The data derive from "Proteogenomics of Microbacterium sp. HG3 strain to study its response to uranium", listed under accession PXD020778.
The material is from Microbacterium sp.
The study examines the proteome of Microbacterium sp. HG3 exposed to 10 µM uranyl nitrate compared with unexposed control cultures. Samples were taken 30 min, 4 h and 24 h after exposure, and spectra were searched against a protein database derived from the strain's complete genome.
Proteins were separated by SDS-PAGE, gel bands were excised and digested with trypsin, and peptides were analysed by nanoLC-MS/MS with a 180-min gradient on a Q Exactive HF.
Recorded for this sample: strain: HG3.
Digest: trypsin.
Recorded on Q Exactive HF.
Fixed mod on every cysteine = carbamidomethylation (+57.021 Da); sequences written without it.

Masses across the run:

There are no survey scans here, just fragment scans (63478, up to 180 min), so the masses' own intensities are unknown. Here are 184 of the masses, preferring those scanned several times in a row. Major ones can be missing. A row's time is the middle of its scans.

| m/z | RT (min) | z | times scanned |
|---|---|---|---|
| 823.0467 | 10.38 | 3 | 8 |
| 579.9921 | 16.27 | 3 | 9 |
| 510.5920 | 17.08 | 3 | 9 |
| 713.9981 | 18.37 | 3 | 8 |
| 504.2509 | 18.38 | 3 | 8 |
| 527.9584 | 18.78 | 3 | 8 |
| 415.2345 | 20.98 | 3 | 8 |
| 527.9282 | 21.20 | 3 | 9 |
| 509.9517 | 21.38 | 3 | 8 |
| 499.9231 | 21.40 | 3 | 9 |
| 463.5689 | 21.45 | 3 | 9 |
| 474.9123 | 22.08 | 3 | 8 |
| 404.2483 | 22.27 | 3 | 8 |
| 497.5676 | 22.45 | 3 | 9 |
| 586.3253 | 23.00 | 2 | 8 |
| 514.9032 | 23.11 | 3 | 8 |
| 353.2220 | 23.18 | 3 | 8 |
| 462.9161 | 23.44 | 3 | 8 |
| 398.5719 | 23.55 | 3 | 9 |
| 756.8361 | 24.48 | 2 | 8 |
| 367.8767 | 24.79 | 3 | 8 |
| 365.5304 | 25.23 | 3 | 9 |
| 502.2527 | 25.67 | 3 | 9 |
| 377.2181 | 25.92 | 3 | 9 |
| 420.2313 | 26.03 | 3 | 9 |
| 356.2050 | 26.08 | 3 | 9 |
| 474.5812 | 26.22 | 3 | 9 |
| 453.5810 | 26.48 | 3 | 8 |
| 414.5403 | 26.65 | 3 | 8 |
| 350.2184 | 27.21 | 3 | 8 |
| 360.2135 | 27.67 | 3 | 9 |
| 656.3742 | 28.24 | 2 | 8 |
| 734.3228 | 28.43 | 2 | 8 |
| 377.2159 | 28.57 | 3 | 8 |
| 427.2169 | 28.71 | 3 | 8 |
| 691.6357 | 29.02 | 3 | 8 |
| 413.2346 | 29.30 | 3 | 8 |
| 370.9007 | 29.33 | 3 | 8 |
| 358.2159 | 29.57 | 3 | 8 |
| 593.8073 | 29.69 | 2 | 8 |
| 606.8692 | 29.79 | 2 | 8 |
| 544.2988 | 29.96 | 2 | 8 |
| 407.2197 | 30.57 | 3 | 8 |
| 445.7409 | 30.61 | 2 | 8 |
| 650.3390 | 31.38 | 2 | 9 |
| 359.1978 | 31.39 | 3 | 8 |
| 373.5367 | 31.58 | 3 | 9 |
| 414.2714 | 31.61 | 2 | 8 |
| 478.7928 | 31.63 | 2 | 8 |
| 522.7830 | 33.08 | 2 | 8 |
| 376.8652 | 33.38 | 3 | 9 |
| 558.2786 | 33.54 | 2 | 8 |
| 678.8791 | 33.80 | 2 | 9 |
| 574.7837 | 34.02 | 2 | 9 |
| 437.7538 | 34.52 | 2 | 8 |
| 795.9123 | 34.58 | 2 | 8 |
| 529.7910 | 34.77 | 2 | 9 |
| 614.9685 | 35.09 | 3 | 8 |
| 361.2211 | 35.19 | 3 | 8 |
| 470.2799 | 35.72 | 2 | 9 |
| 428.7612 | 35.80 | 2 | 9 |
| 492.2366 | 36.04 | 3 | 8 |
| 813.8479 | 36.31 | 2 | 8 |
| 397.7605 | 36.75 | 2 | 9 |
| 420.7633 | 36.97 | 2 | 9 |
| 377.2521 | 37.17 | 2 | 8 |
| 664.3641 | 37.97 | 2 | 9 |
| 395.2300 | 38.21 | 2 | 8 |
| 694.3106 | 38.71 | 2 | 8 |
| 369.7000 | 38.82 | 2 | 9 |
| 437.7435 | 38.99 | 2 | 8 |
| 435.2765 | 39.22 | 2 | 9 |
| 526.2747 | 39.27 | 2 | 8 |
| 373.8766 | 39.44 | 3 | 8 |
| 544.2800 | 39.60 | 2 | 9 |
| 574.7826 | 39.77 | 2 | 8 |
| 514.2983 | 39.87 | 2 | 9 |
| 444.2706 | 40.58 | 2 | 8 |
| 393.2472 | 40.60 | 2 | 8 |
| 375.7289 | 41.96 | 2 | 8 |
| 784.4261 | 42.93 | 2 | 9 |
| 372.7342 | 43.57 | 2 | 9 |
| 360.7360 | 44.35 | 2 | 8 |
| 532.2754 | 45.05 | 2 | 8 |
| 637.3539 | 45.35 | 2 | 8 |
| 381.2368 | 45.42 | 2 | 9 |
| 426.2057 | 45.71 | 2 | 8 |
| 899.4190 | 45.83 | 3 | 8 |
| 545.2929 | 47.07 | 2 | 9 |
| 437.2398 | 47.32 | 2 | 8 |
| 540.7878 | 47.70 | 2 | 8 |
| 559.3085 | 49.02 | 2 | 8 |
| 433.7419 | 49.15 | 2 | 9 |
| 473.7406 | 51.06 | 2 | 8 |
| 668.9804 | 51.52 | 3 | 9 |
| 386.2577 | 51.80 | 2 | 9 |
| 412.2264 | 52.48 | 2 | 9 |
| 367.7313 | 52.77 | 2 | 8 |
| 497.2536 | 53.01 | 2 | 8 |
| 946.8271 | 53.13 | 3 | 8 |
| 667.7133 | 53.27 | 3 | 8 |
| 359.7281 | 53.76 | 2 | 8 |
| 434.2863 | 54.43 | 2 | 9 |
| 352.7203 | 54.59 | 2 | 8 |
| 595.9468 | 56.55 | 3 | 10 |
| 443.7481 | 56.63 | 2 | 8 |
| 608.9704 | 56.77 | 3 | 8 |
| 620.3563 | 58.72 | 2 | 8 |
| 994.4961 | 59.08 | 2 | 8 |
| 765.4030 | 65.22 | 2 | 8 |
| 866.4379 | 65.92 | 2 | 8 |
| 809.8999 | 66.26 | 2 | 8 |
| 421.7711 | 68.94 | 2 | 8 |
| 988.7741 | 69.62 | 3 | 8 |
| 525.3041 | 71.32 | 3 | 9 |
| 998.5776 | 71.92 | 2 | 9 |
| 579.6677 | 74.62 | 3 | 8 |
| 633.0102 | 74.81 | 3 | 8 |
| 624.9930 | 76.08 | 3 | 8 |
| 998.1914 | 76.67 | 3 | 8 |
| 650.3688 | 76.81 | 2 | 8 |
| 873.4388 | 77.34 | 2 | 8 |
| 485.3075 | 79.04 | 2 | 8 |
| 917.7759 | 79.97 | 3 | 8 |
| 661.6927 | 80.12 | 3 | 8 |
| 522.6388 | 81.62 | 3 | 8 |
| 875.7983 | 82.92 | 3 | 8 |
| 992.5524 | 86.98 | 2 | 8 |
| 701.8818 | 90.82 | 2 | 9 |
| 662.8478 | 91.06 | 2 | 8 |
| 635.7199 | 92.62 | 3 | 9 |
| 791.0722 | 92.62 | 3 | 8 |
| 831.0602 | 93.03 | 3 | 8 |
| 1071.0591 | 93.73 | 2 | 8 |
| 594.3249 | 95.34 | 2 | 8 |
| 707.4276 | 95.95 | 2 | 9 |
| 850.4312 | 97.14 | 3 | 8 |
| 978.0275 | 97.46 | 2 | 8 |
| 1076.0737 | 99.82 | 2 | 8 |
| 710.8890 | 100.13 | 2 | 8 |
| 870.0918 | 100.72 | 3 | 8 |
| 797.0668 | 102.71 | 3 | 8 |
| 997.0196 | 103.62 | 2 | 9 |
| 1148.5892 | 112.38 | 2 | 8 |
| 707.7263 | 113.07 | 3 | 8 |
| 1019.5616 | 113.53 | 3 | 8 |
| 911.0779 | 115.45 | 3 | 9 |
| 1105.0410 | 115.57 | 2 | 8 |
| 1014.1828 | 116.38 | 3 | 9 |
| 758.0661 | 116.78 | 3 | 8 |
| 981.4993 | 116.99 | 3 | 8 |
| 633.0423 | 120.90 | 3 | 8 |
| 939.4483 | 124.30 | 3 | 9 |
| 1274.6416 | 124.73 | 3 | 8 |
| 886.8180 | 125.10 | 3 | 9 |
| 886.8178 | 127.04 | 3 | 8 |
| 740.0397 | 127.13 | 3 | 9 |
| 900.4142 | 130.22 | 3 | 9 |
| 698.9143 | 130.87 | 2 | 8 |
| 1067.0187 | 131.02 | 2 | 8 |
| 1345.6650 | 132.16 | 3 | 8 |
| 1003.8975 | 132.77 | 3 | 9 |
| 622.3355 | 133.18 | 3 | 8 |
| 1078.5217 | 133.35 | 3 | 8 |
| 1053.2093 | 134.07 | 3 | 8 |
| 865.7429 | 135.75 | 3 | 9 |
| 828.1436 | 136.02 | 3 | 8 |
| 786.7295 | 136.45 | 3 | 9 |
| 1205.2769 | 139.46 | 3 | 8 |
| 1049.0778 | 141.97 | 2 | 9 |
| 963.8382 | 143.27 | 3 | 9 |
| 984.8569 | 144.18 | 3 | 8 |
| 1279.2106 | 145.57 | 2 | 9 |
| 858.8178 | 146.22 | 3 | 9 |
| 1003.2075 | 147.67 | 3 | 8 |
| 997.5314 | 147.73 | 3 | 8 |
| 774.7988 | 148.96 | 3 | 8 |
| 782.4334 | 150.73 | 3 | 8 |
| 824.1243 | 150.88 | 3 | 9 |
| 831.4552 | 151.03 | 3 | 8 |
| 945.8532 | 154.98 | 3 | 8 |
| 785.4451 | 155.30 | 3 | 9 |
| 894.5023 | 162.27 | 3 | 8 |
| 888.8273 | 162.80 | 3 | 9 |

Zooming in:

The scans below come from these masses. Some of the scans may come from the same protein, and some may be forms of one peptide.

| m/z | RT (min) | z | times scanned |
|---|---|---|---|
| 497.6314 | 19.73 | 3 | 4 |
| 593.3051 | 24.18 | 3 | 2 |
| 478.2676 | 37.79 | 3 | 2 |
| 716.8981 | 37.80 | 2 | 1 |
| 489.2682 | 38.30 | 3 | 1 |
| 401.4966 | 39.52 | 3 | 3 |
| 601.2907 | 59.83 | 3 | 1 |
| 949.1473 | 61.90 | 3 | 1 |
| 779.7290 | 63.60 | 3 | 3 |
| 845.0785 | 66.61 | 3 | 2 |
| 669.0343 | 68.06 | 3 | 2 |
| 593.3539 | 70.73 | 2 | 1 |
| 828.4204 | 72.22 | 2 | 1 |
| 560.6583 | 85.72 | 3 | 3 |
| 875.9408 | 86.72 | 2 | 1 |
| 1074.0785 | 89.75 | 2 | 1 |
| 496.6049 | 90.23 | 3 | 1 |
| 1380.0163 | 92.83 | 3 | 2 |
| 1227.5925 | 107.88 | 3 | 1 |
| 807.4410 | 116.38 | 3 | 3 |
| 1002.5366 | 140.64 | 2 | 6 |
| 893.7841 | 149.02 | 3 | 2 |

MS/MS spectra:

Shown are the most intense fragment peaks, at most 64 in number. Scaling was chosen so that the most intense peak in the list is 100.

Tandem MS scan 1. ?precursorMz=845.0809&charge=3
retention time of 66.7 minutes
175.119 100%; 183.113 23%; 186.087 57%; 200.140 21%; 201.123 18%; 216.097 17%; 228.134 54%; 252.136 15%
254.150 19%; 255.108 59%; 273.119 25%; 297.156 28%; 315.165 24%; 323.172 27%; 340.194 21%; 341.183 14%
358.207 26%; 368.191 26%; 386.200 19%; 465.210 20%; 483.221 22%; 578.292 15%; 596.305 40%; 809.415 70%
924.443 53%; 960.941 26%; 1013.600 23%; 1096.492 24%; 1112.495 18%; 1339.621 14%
Proposed peptide: GGASLNLPDEEVVRGDDGTYAIER (highly likely)
Annotated peaks: 175.119 is y1, 809.415 is y7, 924.443 is y8, 1096.492 is y10, 960.941 is y17(2+), 186.087 is b3, 273.119 is b4, 386.200 is b5, 255.108 is b4-H2O, 368.191 is b5-H2O, 483.221 is b6-NH3, 596.305 is b7-NH3, 358.207 is a5, 183.113 is int(SL-H2O), 200.140 is int(LN-CO), 201.123 is int(SL), 216.097 is int(GAS), 228.134 is int(LN), 297.156 is int(SLN-H2O), 315.165 is int(SLN)

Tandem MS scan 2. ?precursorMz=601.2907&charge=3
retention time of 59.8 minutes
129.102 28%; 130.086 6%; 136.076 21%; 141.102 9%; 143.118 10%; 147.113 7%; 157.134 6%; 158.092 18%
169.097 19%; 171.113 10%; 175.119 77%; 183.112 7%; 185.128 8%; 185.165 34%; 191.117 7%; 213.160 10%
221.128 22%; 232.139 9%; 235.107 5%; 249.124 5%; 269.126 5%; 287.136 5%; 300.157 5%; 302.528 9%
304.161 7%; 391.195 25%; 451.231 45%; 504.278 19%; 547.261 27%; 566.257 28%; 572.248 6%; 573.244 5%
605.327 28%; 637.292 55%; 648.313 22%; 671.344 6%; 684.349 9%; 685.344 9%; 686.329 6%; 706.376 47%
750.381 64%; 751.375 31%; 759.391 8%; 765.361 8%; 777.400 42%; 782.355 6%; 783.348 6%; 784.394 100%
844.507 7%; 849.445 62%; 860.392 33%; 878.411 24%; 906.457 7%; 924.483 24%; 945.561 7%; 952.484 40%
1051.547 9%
Proposed peptide: RAGFDTETFATTLSER (highly likely)
Annotated peaks: 175.119 is y1, 304.161 is y2, 391.195 is y3, 504.278 is y4, 605.327 is y5, 706.376 is y6, 777.400 is y7, 924.483 is y8, 547.261 is b5, 648.313 is b6, 878.411 is b8, 158.092 is y1-NH3, 287.136 is y2-NH3, 759.391 is y7-H2O, 906.457 is y8-H2O, 860.392 is b8-H2O

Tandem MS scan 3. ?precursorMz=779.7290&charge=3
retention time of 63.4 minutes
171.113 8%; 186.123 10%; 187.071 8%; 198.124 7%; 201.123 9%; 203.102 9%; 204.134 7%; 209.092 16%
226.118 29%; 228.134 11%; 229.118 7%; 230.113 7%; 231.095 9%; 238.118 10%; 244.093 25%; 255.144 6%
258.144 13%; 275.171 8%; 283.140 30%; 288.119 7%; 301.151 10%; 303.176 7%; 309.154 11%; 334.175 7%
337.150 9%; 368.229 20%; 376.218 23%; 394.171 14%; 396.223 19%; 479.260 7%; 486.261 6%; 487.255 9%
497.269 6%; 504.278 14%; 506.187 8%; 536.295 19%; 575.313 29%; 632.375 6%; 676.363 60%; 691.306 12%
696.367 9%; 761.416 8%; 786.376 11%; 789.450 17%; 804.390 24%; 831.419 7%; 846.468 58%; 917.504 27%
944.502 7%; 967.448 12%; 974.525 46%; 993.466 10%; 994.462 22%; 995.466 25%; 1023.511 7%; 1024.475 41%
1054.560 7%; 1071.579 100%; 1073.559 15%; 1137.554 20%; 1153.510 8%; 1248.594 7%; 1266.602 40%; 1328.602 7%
Proposed peptide: GGEFDGKIYGIEPGAGLTAQTQK (almost certain)
Annotated peaks: 275.171 is y2, 376.218 is y3, 504.278 is y4, 575.313 is y5, 676.363 is y6, 789.450 is y7, 846.468 is y8, 917.504 is y9, 974.525 is y10, 1071.579 is y11, 536.295 is y11(2+), 244.093 is b3, 506.187 is b5, 691.306 is b7, 804.390 is b8, 967.448 is b9, 1024.475 is b10, 1137.554 is b11, 1266.602 is b12, 831.419 is b17(2+), 258.144 is y2-NH3, 486.261 is y4-H2O, 487.255 is y4-NH3, 1054.560 is y11-NH3, 337.150 is b7-H2O(2+), 786.376 is b8-H2O, 1248.594 is b12-H2O, 171.113 is int(GI), 186.123 is int(GK), 187.071 is int(GE), 226.118 is int(PGA), 230.113 is int(QT), 283.140 is int(PGAG), 301.151 is int(DGK), 334.175 is int(IYG), 396.223 is int(PGAGL), 497.269 is int(PGAGLT)

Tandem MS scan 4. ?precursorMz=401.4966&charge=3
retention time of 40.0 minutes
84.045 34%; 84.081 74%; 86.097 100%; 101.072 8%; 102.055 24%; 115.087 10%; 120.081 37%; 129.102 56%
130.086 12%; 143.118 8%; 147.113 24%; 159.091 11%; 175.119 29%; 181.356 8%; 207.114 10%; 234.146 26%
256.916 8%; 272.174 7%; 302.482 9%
Proposed peptide: no peptide assigned

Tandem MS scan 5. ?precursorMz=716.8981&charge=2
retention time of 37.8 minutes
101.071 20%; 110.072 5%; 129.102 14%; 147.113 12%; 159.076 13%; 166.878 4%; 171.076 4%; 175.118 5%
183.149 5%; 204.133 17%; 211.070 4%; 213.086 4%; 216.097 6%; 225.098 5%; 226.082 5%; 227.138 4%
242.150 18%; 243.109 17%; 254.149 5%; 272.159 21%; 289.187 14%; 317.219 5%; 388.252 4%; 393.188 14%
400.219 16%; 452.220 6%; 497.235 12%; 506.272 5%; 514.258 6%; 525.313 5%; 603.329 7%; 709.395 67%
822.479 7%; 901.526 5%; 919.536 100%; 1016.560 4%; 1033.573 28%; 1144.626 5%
Proposed peptide: TGLQNPLPSHALGK (almost certain)
Annotated peaks: 147.113 is y1, 204.133 is y2, 317.219 is y3, 388.252 is y4, 525.313 is y5, 709.395 is y7, 822.479 is y8, 919.536 is y9, 1033.573 is y10, 159.076 is b2, 272.159 is b3, 400.219 is b4, 514.258 is b5, 129.102 is y1-H2O, 901.526 is y9-H2O, 254.149 is b3-H2O, 497.235 is b5-NH3, 225.098 is int(SH), 242.150 is int(LQ), 243.109 is int(QN), 393.188 is int(PSHA), 506.272 is int(PSHAL), 101.071 is imm(Q), 110.072 is imm(H)

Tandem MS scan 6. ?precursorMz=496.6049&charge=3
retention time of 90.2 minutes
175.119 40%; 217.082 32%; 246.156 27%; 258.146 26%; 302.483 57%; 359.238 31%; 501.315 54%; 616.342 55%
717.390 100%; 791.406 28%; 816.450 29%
Proposed peptide: SGIVDSLVTDAALAR (almost certain)
Annotated peaks: 175.119 is y1, 246.156 is y2, 359.238 is y3, 501.315 is y5, 616.342 is y6, 717.390 is y7, 816.450 is y8, 258.146 is b3, 217.082 is int(TD)

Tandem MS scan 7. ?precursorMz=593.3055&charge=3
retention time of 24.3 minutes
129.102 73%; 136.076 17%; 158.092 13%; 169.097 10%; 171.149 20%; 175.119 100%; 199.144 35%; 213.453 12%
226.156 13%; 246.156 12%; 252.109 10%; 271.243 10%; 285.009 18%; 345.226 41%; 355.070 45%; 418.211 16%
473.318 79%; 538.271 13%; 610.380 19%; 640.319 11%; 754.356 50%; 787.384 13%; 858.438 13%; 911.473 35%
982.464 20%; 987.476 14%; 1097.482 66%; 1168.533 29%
Proposed peptide: RAFYSELDDAHKVAR (almost certain)
Annotated peaks: 175.119 is y1, 246.156 is y2, 345.226 is y3, 473.318 is y4, 610.380 is y5, 911.473 is y8, 538.271 is b4, 754.356 is b6, 982.464 is b8, 1097.482 is b9, 1168.533 is b10, 158.092 is y1-NH3, 136.076 is imm(Y)

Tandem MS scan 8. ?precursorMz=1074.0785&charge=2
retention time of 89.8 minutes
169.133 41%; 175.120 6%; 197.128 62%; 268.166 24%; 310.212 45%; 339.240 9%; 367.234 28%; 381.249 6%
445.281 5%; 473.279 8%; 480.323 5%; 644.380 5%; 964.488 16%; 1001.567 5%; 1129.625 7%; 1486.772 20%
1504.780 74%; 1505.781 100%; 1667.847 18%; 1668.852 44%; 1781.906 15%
Proposed peptide: VAPVIYPYDQAATQLALTGR (highly likely)
Source protein: ABC transporter substrate-binding protein (PWF71_05355, A0AAJ5VD50, Microbacterium maritypicum)
Annotated peaks: 175.120 is y1, 1001.567 is y10, 1129.625 is y11, 1504.780 is y14, 1667.847 is y15, 268.166 is b3, 367.234 is b4, 480.323 is b5, 1486.772 is y14-H2O, 339.240 is a4, 310.212 is int(PVI), 381.249 is int(APVI), 473.279 is int(PVIY), 1505.781 is y14 M+1

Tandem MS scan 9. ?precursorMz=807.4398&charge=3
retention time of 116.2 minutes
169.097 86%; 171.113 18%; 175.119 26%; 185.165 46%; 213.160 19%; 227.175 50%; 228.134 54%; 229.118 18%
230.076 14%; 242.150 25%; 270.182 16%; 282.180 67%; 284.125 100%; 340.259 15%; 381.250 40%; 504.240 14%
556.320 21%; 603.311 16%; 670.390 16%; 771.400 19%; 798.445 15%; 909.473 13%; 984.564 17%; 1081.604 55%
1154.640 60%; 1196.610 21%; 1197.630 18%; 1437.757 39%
Proposed peptide: VLGLADTIVDNIDPSVELGNPIR (highly likely)
Annotated peaks: 175.119 is y1, 556.320 is y5, 798.445 is y7, 1081.604 is y10, 213.160 is b2, 270.182 is b3, 185.165 is a2, 242.150 is int(GLA)
Another precursor seems to contribute: VQFEVPAIVPADPDANVADLLVK, 3+, precursor 807.44. Ions: 228.134 is b2, 603.311 is b5, 771.400 is b7, 1154.640 is y11, 1437.757 is y14

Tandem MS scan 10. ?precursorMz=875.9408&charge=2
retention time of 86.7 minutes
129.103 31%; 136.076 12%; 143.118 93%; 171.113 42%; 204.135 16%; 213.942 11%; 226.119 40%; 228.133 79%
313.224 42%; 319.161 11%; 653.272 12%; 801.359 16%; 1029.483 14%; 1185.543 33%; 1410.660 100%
Proposed peptide: GLGIPQGVLDSYTMDGK (highly likely)
Source protein: ABC transporter substrate-binding protein (PWF71_05355, A0AAJ5VD50, Microbacterium maritypicum)
Annotated peaks: 204.135 is y2, 319.161 is y3, 801.359 is y7, 1185.543 is y11, 1410.660 is y13, 171.113 is b2, 228.133 is b3, 129.103 is y1-H2O, 143.118 is a2, 226.119 is int(PQ), 136.076 is imm(Y)

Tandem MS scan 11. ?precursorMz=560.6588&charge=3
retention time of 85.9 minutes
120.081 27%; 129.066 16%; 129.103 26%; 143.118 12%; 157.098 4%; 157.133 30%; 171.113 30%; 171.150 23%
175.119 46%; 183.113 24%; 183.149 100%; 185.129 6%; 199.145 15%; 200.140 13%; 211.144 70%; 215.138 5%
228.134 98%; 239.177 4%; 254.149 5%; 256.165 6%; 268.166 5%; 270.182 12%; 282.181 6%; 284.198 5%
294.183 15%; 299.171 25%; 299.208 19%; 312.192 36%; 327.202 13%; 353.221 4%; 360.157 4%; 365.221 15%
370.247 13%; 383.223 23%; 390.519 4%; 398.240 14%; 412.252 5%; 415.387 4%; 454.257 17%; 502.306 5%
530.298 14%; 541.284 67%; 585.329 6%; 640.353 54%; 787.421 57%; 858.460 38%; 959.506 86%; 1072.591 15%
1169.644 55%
Proposed peptide: AGVVAIPLTAFVSAAHR (almost certain)
Annotated peaks: 175.119 is y1, 454.257 is y4, 541.284 is y5, 640.353 is y6, 787.421 is y7, 858.460 is y8, 959.506 is y9, 1072.591 is y10, 1169.644 is y11, 585.329 is y11(2+), 129.066 is b2, 228.134 is b3, 327.202 is b4, 398.240 is b5, 200.140 is a3, 299.208 is a4, 370.247 is a5, 129.103 is int(GV-CO), 143.118 is int(VA-CO), 157.098 is int(GV), 157.133 is int(AI-CO), 171.113 is int(VA), 171.150 is int(VV-CO), 183.149 is int(IP-CO), 185.129 is int(AI), 199.145 is int(VV), 211.144 is int(IP), 215.138 is int(LT), 256.165 is int(GVV), 270.182 is int(VVA), 282.181 is int(AIP), 284.198 is int(VAI), 294.183 is int(PLT-H2O), 312.192 is int(PLT), 530.298 is int(PLTAF), 120.081 is imm(F)

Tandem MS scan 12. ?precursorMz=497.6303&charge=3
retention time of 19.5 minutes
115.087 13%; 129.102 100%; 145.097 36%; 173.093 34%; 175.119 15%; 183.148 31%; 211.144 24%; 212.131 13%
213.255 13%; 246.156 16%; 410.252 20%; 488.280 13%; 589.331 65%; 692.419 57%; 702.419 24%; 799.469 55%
Proposed peptide: RPGVPGKPLTIEAR (almost certain)
Source protein: beta-N-acetylhexosaminidase (F6W70_14490, A0AAD3X384, Microbacterium maritypicum)
Annotated peaks: 175.119 is y1, 246.156 is y2, 488.280 is y4, 589.331 is y5, 702.419 is y6, 799.469 is y7, 410.252 is b4, 692.419 is b7, 183.148 is int(PL-CO), 211.144 is int(PL)

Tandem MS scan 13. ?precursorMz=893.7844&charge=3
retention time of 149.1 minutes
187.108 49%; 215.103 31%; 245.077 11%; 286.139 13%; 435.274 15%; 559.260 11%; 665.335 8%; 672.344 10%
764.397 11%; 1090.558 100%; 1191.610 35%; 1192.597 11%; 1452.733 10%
Proposed peptide: DVACLLIDEAQFLTPTQVDDLFR (highly likely)
Annotated peaks: 435.274 is y3, 665.335 is y5, 764.397 is y6, 1090.558 is y9, 1191.610 is y10, 215.103 is b2, 286.139 is b3, 559.260 is b5, 672.344 is b6, 187.108 is a2, 245.077 is int(DE)

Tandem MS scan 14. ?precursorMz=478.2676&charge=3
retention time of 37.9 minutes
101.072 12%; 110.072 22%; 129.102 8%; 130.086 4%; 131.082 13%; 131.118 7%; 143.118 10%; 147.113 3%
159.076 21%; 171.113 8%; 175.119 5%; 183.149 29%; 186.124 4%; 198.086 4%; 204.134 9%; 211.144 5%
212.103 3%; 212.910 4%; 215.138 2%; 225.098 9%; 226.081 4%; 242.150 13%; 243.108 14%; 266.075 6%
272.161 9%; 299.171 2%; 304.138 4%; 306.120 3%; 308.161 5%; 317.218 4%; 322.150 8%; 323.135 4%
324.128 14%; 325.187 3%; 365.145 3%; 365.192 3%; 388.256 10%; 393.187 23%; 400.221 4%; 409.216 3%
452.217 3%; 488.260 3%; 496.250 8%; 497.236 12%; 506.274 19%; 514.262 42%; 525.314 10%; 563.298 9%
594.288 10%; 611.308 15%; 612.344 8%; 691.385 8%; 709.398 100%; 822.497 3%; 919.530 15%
The same neutral mass as scan 5, at another charge and at about the same time. Recurring here: that scan's y1, y2, y3, y4, y5, y7, y8 and y9.
Proposed peptide: TGLQNPLPSHALGK (almost certain)
Annotated peaks: 147.113 is y1, 204.134 is y2, 317.218 is y3, 388.256 is y4, 525.314 is y5, 612.344 is y6, 709.398 is y7, 822.497 is y8, 919.530 is y9, 159.076 is b2, 272.161 is b3, 400.221 is b4, 514.262 is b5, 611.308 is b6, 129.102 is y1-H2O, 130.086 is y1-NH3, 186.124 is y2-H2O, 691.385 is y7-H2O, 496.250 is b5-H2O, 497.236 is b5-NH3, 594.288 is b6-NH3, 131.082 is a2, 143.118 is int(GL-CO), 171.113 is int(GL), 183.149 is int(PL-CO), 211.144 is int(PL), 212.103 is int(NP), 225.098 is int(SH), 242.150 is int(LQ), 243.108 is int(QN), 299.171 is int(GLQ), 304.138 is int(PSH-H2O), 322.150 is int(PSH), 325.187 is int(NPL), 393.187 is int(PSHA), 409.216 is int(SHAL), 506.274 is int(PSHAL), 563.298 is int(PSHALG), 101.072 is imm(Q), 110.072 is imm(H)

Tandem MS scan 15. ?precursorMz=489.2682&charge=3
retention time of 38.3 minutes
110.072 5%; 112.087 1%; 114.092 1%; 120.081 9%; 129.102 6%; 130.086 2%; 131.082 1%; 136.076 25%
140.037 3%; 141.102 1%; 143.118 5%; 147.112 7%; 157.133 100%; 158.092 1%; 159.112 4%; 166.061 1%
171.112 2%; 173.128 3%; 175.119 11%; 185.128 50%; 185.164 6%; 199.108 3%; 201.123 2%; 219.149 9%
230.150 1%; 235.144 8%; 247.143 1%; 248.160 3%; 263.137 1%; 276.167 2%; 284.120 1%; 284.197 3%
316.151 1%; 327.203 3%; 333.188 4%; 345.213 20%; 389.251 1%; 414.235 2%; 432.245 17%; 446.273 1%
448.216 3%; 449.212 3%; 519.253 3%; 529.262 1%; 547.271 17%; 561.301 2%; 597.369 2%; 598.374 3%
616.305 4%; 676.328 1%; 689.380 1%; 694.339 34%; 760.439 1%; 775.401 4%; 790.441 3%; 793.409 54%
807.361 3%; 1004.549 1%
Proposed peptide: RGLHGAVVDDLGTR (highly likely)
Annotated peaks: 175.119 is y1, 276.167 is y2, 333.188 is y3, 446.273 is y4, 561.301 is y5, 676.328 is y6, 775.401 is y7, 158.092 is y1-NH3, 110.072 is imm(H), 112.087 is imm(R-NH3)

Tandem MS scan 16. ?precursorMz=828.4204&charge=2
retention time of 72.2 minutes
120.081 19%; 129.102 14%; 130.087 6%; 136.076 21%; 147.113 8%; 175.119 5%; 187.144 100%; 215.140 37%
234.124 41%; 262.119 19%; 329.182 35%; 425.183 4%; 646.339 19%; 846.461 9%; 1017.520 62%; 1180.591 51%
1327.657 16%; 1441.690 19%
Proposed peptide: TINFYGNSLGEEALK (almost certain)
Source protein: ABC transporter substrate-binding protein (PWF71_05355, A0AAJ5VD50, Microbacterium maritypicum)
Annotated peaks: 147.113 is y1, 646.339 is y6, 846.461 is y8, 1017.520 is y10, 1180.591 is y11, 1327.657 is y12, 1441.690 is y13, 215.140 is b2, 329.182 is b3, 129.102 is y1-H2O, 130.087 is y1-NH3, 187.144 is a2, 234.124 is int(NF-CO), 262.119 is int(NF), 425.183 is int(NFY), 120.081 is imm(F), 136.076 is imm(Y)

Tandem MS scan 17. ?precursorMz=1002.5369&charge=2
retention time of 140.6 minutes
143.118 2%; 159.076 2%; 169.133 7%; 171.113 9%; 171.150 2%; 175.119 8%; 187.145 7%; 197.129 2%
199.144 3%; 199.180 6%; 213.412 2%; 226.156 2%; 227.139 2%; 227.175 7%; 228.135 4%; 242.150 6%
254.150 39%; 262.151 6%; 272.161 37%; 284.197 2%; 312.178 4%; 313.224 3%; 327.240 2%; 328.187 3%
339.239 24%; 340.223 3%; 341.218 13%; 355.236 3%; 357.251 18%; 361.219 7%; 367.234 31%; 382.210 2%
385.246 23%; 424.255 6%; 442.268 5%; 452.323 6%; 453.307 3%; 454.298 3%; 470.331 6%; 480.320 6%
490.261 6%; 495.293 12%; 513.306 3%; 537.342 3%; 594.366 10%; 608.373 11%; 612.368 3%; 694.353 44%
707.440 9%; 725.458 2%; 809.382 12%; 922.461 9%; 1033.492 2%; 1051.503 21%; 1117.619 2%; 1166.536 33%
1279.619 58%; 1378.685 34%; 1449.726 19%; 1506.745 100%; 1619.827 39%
Proposed peptide: LGTIIGAVIDELDGFEVSR (almost certain)
Annotated peaks: 175.119 is y1, 262.151 is y2, 361.219 is y3, 490.261 is y4, 694.353 is y6, 809.382 is y7, 922.461 is y8, 1051.503 is y9, 1166.536 is y10, 1279.619 is y11, 1378.685 is y12, 1449.726 is y13, 1506.745 is y14, 1619.827 is y15, 171.113 is b2, 272.161 is b3, 385.246 is b4, 725.458 is b8, 1033.492 is y9-H2O, 254.150 is b3-H2O, 367.234 is b4-H2O, 480.320 is b5-H2O, 537.342 is b6-H2O, 608.373 is b7-H2O, 707.440 is b8-H2O, 143.118 is a2, 357.251 is a4, 159.076 is int(GT), 199.180 is int(II-CO), 227.175 is int(II), 228.135 is int(GAV), 242.150 is int(IGA), 284.197 is int(IIG), 328.187 is int(VID), 341.218 is int(IGAV), 355.236 is int(IIGA)

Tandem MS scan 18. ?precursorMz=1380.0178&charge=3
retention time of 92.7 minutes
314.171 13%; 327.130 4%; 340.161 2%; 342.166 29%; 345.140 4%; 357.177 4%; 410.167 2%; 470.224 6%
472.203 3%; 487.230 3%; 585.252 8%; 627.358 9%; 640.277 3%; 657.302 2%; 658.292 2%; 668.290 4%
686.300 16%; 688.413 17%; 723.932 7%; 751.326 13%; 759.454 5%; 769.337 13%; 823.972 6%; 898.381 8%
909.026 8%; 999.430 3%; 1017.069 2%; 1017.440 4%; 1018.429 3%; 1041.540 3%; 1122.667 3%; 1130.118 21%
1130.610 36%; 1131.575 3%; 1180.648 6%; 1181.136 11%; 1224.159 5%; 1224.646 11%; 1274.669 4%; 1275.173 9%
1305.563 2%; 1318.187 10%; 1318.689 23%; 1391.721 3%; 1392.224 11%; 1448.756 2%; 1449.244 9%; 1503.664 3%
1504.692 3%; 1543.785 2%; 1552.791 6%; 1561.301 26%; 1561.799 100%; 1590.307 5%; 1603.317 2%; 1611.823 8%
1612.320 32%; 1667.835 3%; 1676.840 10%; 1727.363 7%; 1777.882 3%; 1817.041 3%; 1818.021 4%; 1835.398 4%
Proposed peptide: (ac)-ADIQDTTETPQNFSTSTPETDAVEAAPRPVLSVPGAAVGR (almost certain)
Annotated peaks: 627.358 is y7, 1122.667 is y12, 688.413 is y14(2+), 723.932 is y15(2+), 759.454 is y16(2+), 823.972 is y17(2+), 1817.041 is y19, 909.026 is y19(2+), 1017.069 is y21(2+), 1130.118 is y23(2+), 1224.159 is y25(2+), 1274.669 is y26(2+), 1318.187 is y27(2+), 1391.721 is y28(2+), 1448.756 is y29(2+), 1561.301 is y31(2+), 1611.823 is y32(2+), 342.166 is b3, 470.224 is b4, 585.252 is b5, 686.300 is b6, 1017.440 is b9, 1503.664 is b13, 1552.791 is y31-NH3(2+), 1603.317 is y32-NH3(2+), 1667.835 is y33-NH3(2+), 668.290 is b6-H2O, 769.337 is b7-H2O, 898.381 is b8-H2O, 999.430 is b9-H2O, 314.171 is a3, 327.130 is int(QDT-H2O), 340.161 is int(PQN), 345.140 is int(QDT), 357.177 is int(DIQ), 472.203 is int(DIQD), 487.230 is int(PQNF), 1130.610 is y23(2+) M+1, 1275.173 is y26(2+) M+1, 1318.689 is y27(2+) M+1, 1392.224 is y28(2+) M+1

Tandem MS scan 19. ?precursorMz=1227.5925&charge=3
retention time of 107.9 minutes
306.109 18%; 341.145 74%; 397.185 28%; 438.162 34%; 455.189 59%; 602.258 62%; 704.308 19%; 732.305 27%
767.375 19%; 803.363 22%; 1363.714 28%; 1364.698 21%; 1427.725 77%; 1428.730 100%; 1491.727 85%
Proposed peptide: NPENFFAQIEQAAFSPGNQVPGTGISPDKM(ox)LM(ox)GR (about even)
Annotated peaks: 767.375 is y6, 1491.727 is y14, 341.145 is b3, 455.189 is b4, 602.258 is b5, 1427.725 is y14-CH4SO, 438.162 is b4-NH3, 732.305 is b6-NH3, 397.185 is int(PGNQ), 1428.730 is y14-CH4SO M+1

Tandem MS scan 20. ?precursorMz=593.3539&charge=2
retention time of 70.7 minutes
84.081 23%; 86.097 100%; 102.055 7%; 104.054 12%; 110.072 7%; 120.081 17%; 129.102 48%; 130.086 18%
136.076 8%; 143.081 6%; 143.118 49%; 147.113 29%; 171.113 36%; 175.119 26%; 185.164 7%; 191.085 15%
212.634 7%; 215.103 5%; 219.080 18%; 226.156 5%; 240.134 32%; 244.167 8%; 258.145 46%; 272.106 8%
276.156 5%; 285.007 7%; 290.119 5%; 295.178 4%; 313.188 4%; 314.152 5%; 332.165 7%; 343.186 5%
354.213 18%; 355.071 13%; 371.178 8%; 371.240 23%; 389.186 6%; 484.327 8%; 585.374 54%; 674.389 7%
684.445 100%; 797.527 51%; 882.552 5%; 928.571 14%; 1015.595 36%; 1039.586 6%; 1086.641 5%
Proposed peptide: VASMIVTLPVR (almost certain)
Source protein: Site-2 protease family protein (NMQ05_10645, A0ACD4B264, Microbacterium maritypicum)
Annotated peaks: 175.119 is y1, 371.240 is y3, 484.327 is y4, 585.374 is y5, 684.445 is y6, 797.527 is y7, 928.571 is y8, 1015.595 is y9, 1086.641 is y10, 171.113 is b2, 258.145 is b3, 389.186 is b4, 354.213 is y3-NH3, 240.134 is b3-H2O, 371.178 is b4-H2O, 143.118 is a2, 191.085 is int(SM-CO), 219.080 is int(SM), 272.106 is int(ASM-H2O), 290.119 is int(ASM), 314.152 is int(SMI-H2O), 332.165 is int(SMI), 86.097 is imm(L/I), 104.054 is imm(M)

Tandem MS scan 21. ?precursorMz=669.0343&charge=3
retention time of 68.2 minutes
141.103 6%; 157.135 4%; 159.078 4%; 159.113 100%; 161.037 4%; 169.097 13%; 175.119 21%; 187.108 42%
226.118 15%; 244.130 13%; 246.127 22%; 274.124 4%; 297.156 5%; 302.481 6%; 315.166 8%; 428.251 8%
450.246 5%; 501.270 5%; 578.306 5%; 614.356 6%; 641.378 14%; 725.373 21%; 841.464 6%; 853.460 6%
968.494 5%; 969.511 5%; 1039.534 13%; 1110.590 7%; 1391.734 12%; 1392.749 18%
Proposed peptide: SVADKIPALAADKFQGAFR (almost certain)
Source protein: ABC transporter substrate-binding protein (PWF71_05355, A0AAJ5VD50, Microbacterium maritypicum)
Annotated peaks: 175.119 is y1, 450.246 is y4, 578.306 is y5, 725.373 is y6, 853.460 is y7, 968.494 is y8, 1039.534 is y9, 1391.734 is y13, 187.108 is b2, 501.270 is b5, 614.356 is b6, 169.097 is b2-H2O, 159.113 is a2, 244.130 is int(DK), 315.166 is int(ADK), 428.251 is int(ADKI), 1392.749 is y13 M+1

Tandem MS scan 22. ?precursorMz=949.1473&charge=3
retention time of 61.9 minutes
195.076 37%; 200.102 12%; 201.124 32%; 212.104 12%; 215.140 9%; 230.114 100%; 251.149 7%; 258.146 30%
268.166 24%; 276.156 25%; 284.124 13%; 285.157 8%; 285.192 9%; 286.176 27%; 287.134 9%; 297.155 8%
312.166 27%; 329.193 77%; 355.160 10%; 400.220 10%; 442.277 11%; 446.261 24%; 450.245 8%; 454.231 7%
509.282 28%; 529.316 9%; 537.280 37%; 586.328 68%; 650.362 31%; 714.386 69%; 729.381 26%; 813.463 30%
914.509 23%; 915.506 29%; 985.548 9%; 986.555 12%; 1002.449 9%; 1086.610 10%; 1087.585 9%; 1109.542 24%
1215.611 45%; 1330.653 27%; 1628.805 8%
Proposed peptide: no confident match
Several fragments fit a peptide of similar m/z: SIAQHISFANPSYLSREDVPADAVEK, 3+, precursor 948.81. Ions: 201.124 is b2, 276.156 is y2, 400.220 is b4, 446.261 is y4, 537.280 is b5, 650.362 is b6, 729.381 is y7

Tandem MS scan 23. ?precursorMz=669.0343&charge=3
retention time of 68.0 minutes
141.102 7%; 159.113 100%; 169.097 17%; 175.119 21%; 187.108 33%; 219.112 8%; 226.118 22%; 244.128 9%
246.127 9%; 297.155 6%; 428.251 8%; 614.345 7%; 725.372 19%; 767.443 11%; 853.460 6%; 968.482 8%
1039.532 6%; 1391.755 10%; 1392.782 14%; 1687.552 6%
Same precursor as scan 21 and at about the same time. The peaks in common include that scan's b2, b6, y1, y6, y7, y8, y9 and y13.
Proposed peptide: SVADKIPALAADKFQGAFR (highly likely)
Source protein: ABC transporter substrate-binding protein (PWF71_05355, A0AAJ5VD50, Microbacterium maritypicum)
Annotated peaks: 175.119 is y1, 725.372 is y6, 853.460 is y7, 968.482 is y8, 1039.532 is y9, 1391.755 is y13, 187.108 is b2, 614.345 is b6, 169.097 is b2-H2O, 159.113 is a2, 219.112 is int(AF), 244.128 is int(DK), 428.251 is int(ADKI)

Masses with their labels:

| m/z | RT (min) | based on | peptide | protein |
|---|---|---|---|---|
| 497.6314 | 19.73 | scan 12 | RPGVPGKPLTIEAR | beta-N-acetylhexosaminidase (A0AAD3X384) |
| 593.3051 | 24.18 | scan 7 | RAFYSELDDAHKVAR | - |
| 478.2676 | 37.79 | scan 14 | TGLQNPLPSHALGK | - |
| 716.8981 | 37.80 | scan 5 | TGLQNPLPSHALGK | - |
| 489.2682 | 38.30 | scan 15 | RGLHGAVVDDLGTR | - |
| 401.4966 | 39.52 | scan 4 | unassigned | - |
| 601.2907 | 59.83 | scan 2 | RAGFDTETFATTLSER | - |
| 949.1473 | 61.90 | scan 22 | unassigned | - |
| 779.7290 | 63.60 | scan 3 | GGEFDGKIYGIEPGAGLTAQTQK | - |
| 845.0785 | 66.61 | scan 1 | GGASLNLPDEEVVRGDDGTYAIER | - |
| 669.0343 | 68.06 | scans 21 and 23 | SVADKIPALAADKFQGAFR | ABC transporter substrate-binding protein (A0AAJ5VD50) |
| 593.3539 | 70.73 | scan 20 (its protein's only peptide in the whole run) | VASMIVTLPVR | Site-2 protease family protein (A0ACD4B264) (rests on one peptide) |
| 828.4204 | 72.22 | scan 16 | TINFYGNSLGEEALK | ABC transporter substrate-binding protein (A0AAJ5VD50) |
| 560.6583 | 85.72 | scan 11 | AGVVAIPLTAFVSAAHR | - |
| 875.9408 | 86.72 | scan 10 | GLGIPQGVLDSYTMDGK | ABC transporter substrate-binding protein (A0AAJ5VD50) |
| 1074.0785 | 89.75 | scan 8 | VAPVIYPYDQAATQLALTGR | ABC transporter substrate-binding protein (A0AAJ5VD50) |
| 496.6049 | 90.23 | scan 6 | SGIVDSLVTDAALAR | - |
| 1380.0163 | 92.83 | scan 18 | (ac)-ADIQDTTETPQNFSTSTPETDAVEAAPRPVLSVPGAAVGR | - |
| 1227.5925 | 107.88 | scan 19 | NPENFFAQIEQAAFSPGNQVPGTGISPDKM(ox)LM(ox)GR (uncertain) | - |
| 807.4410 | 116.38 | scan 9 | VLGLADTIVDNIDPSVELGNPIR | - |
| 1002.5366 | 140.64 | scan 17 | LGTIIGAVIDELDGFEVSR | - |
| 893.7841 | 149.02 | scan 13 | DVACLLIDEAQFLTPTQVDDLFR | - |

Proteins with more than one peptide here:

- Scans 8, 10, 16, 21 and 23: 4 peptides of ABC transporter substrate-binding protein (PWF71_05355, A0AAJ5VD50, Microbacterium maritypicum). These scans cover residues 53-67, 85-104, 135-151 and 361-379 of its 437 residues.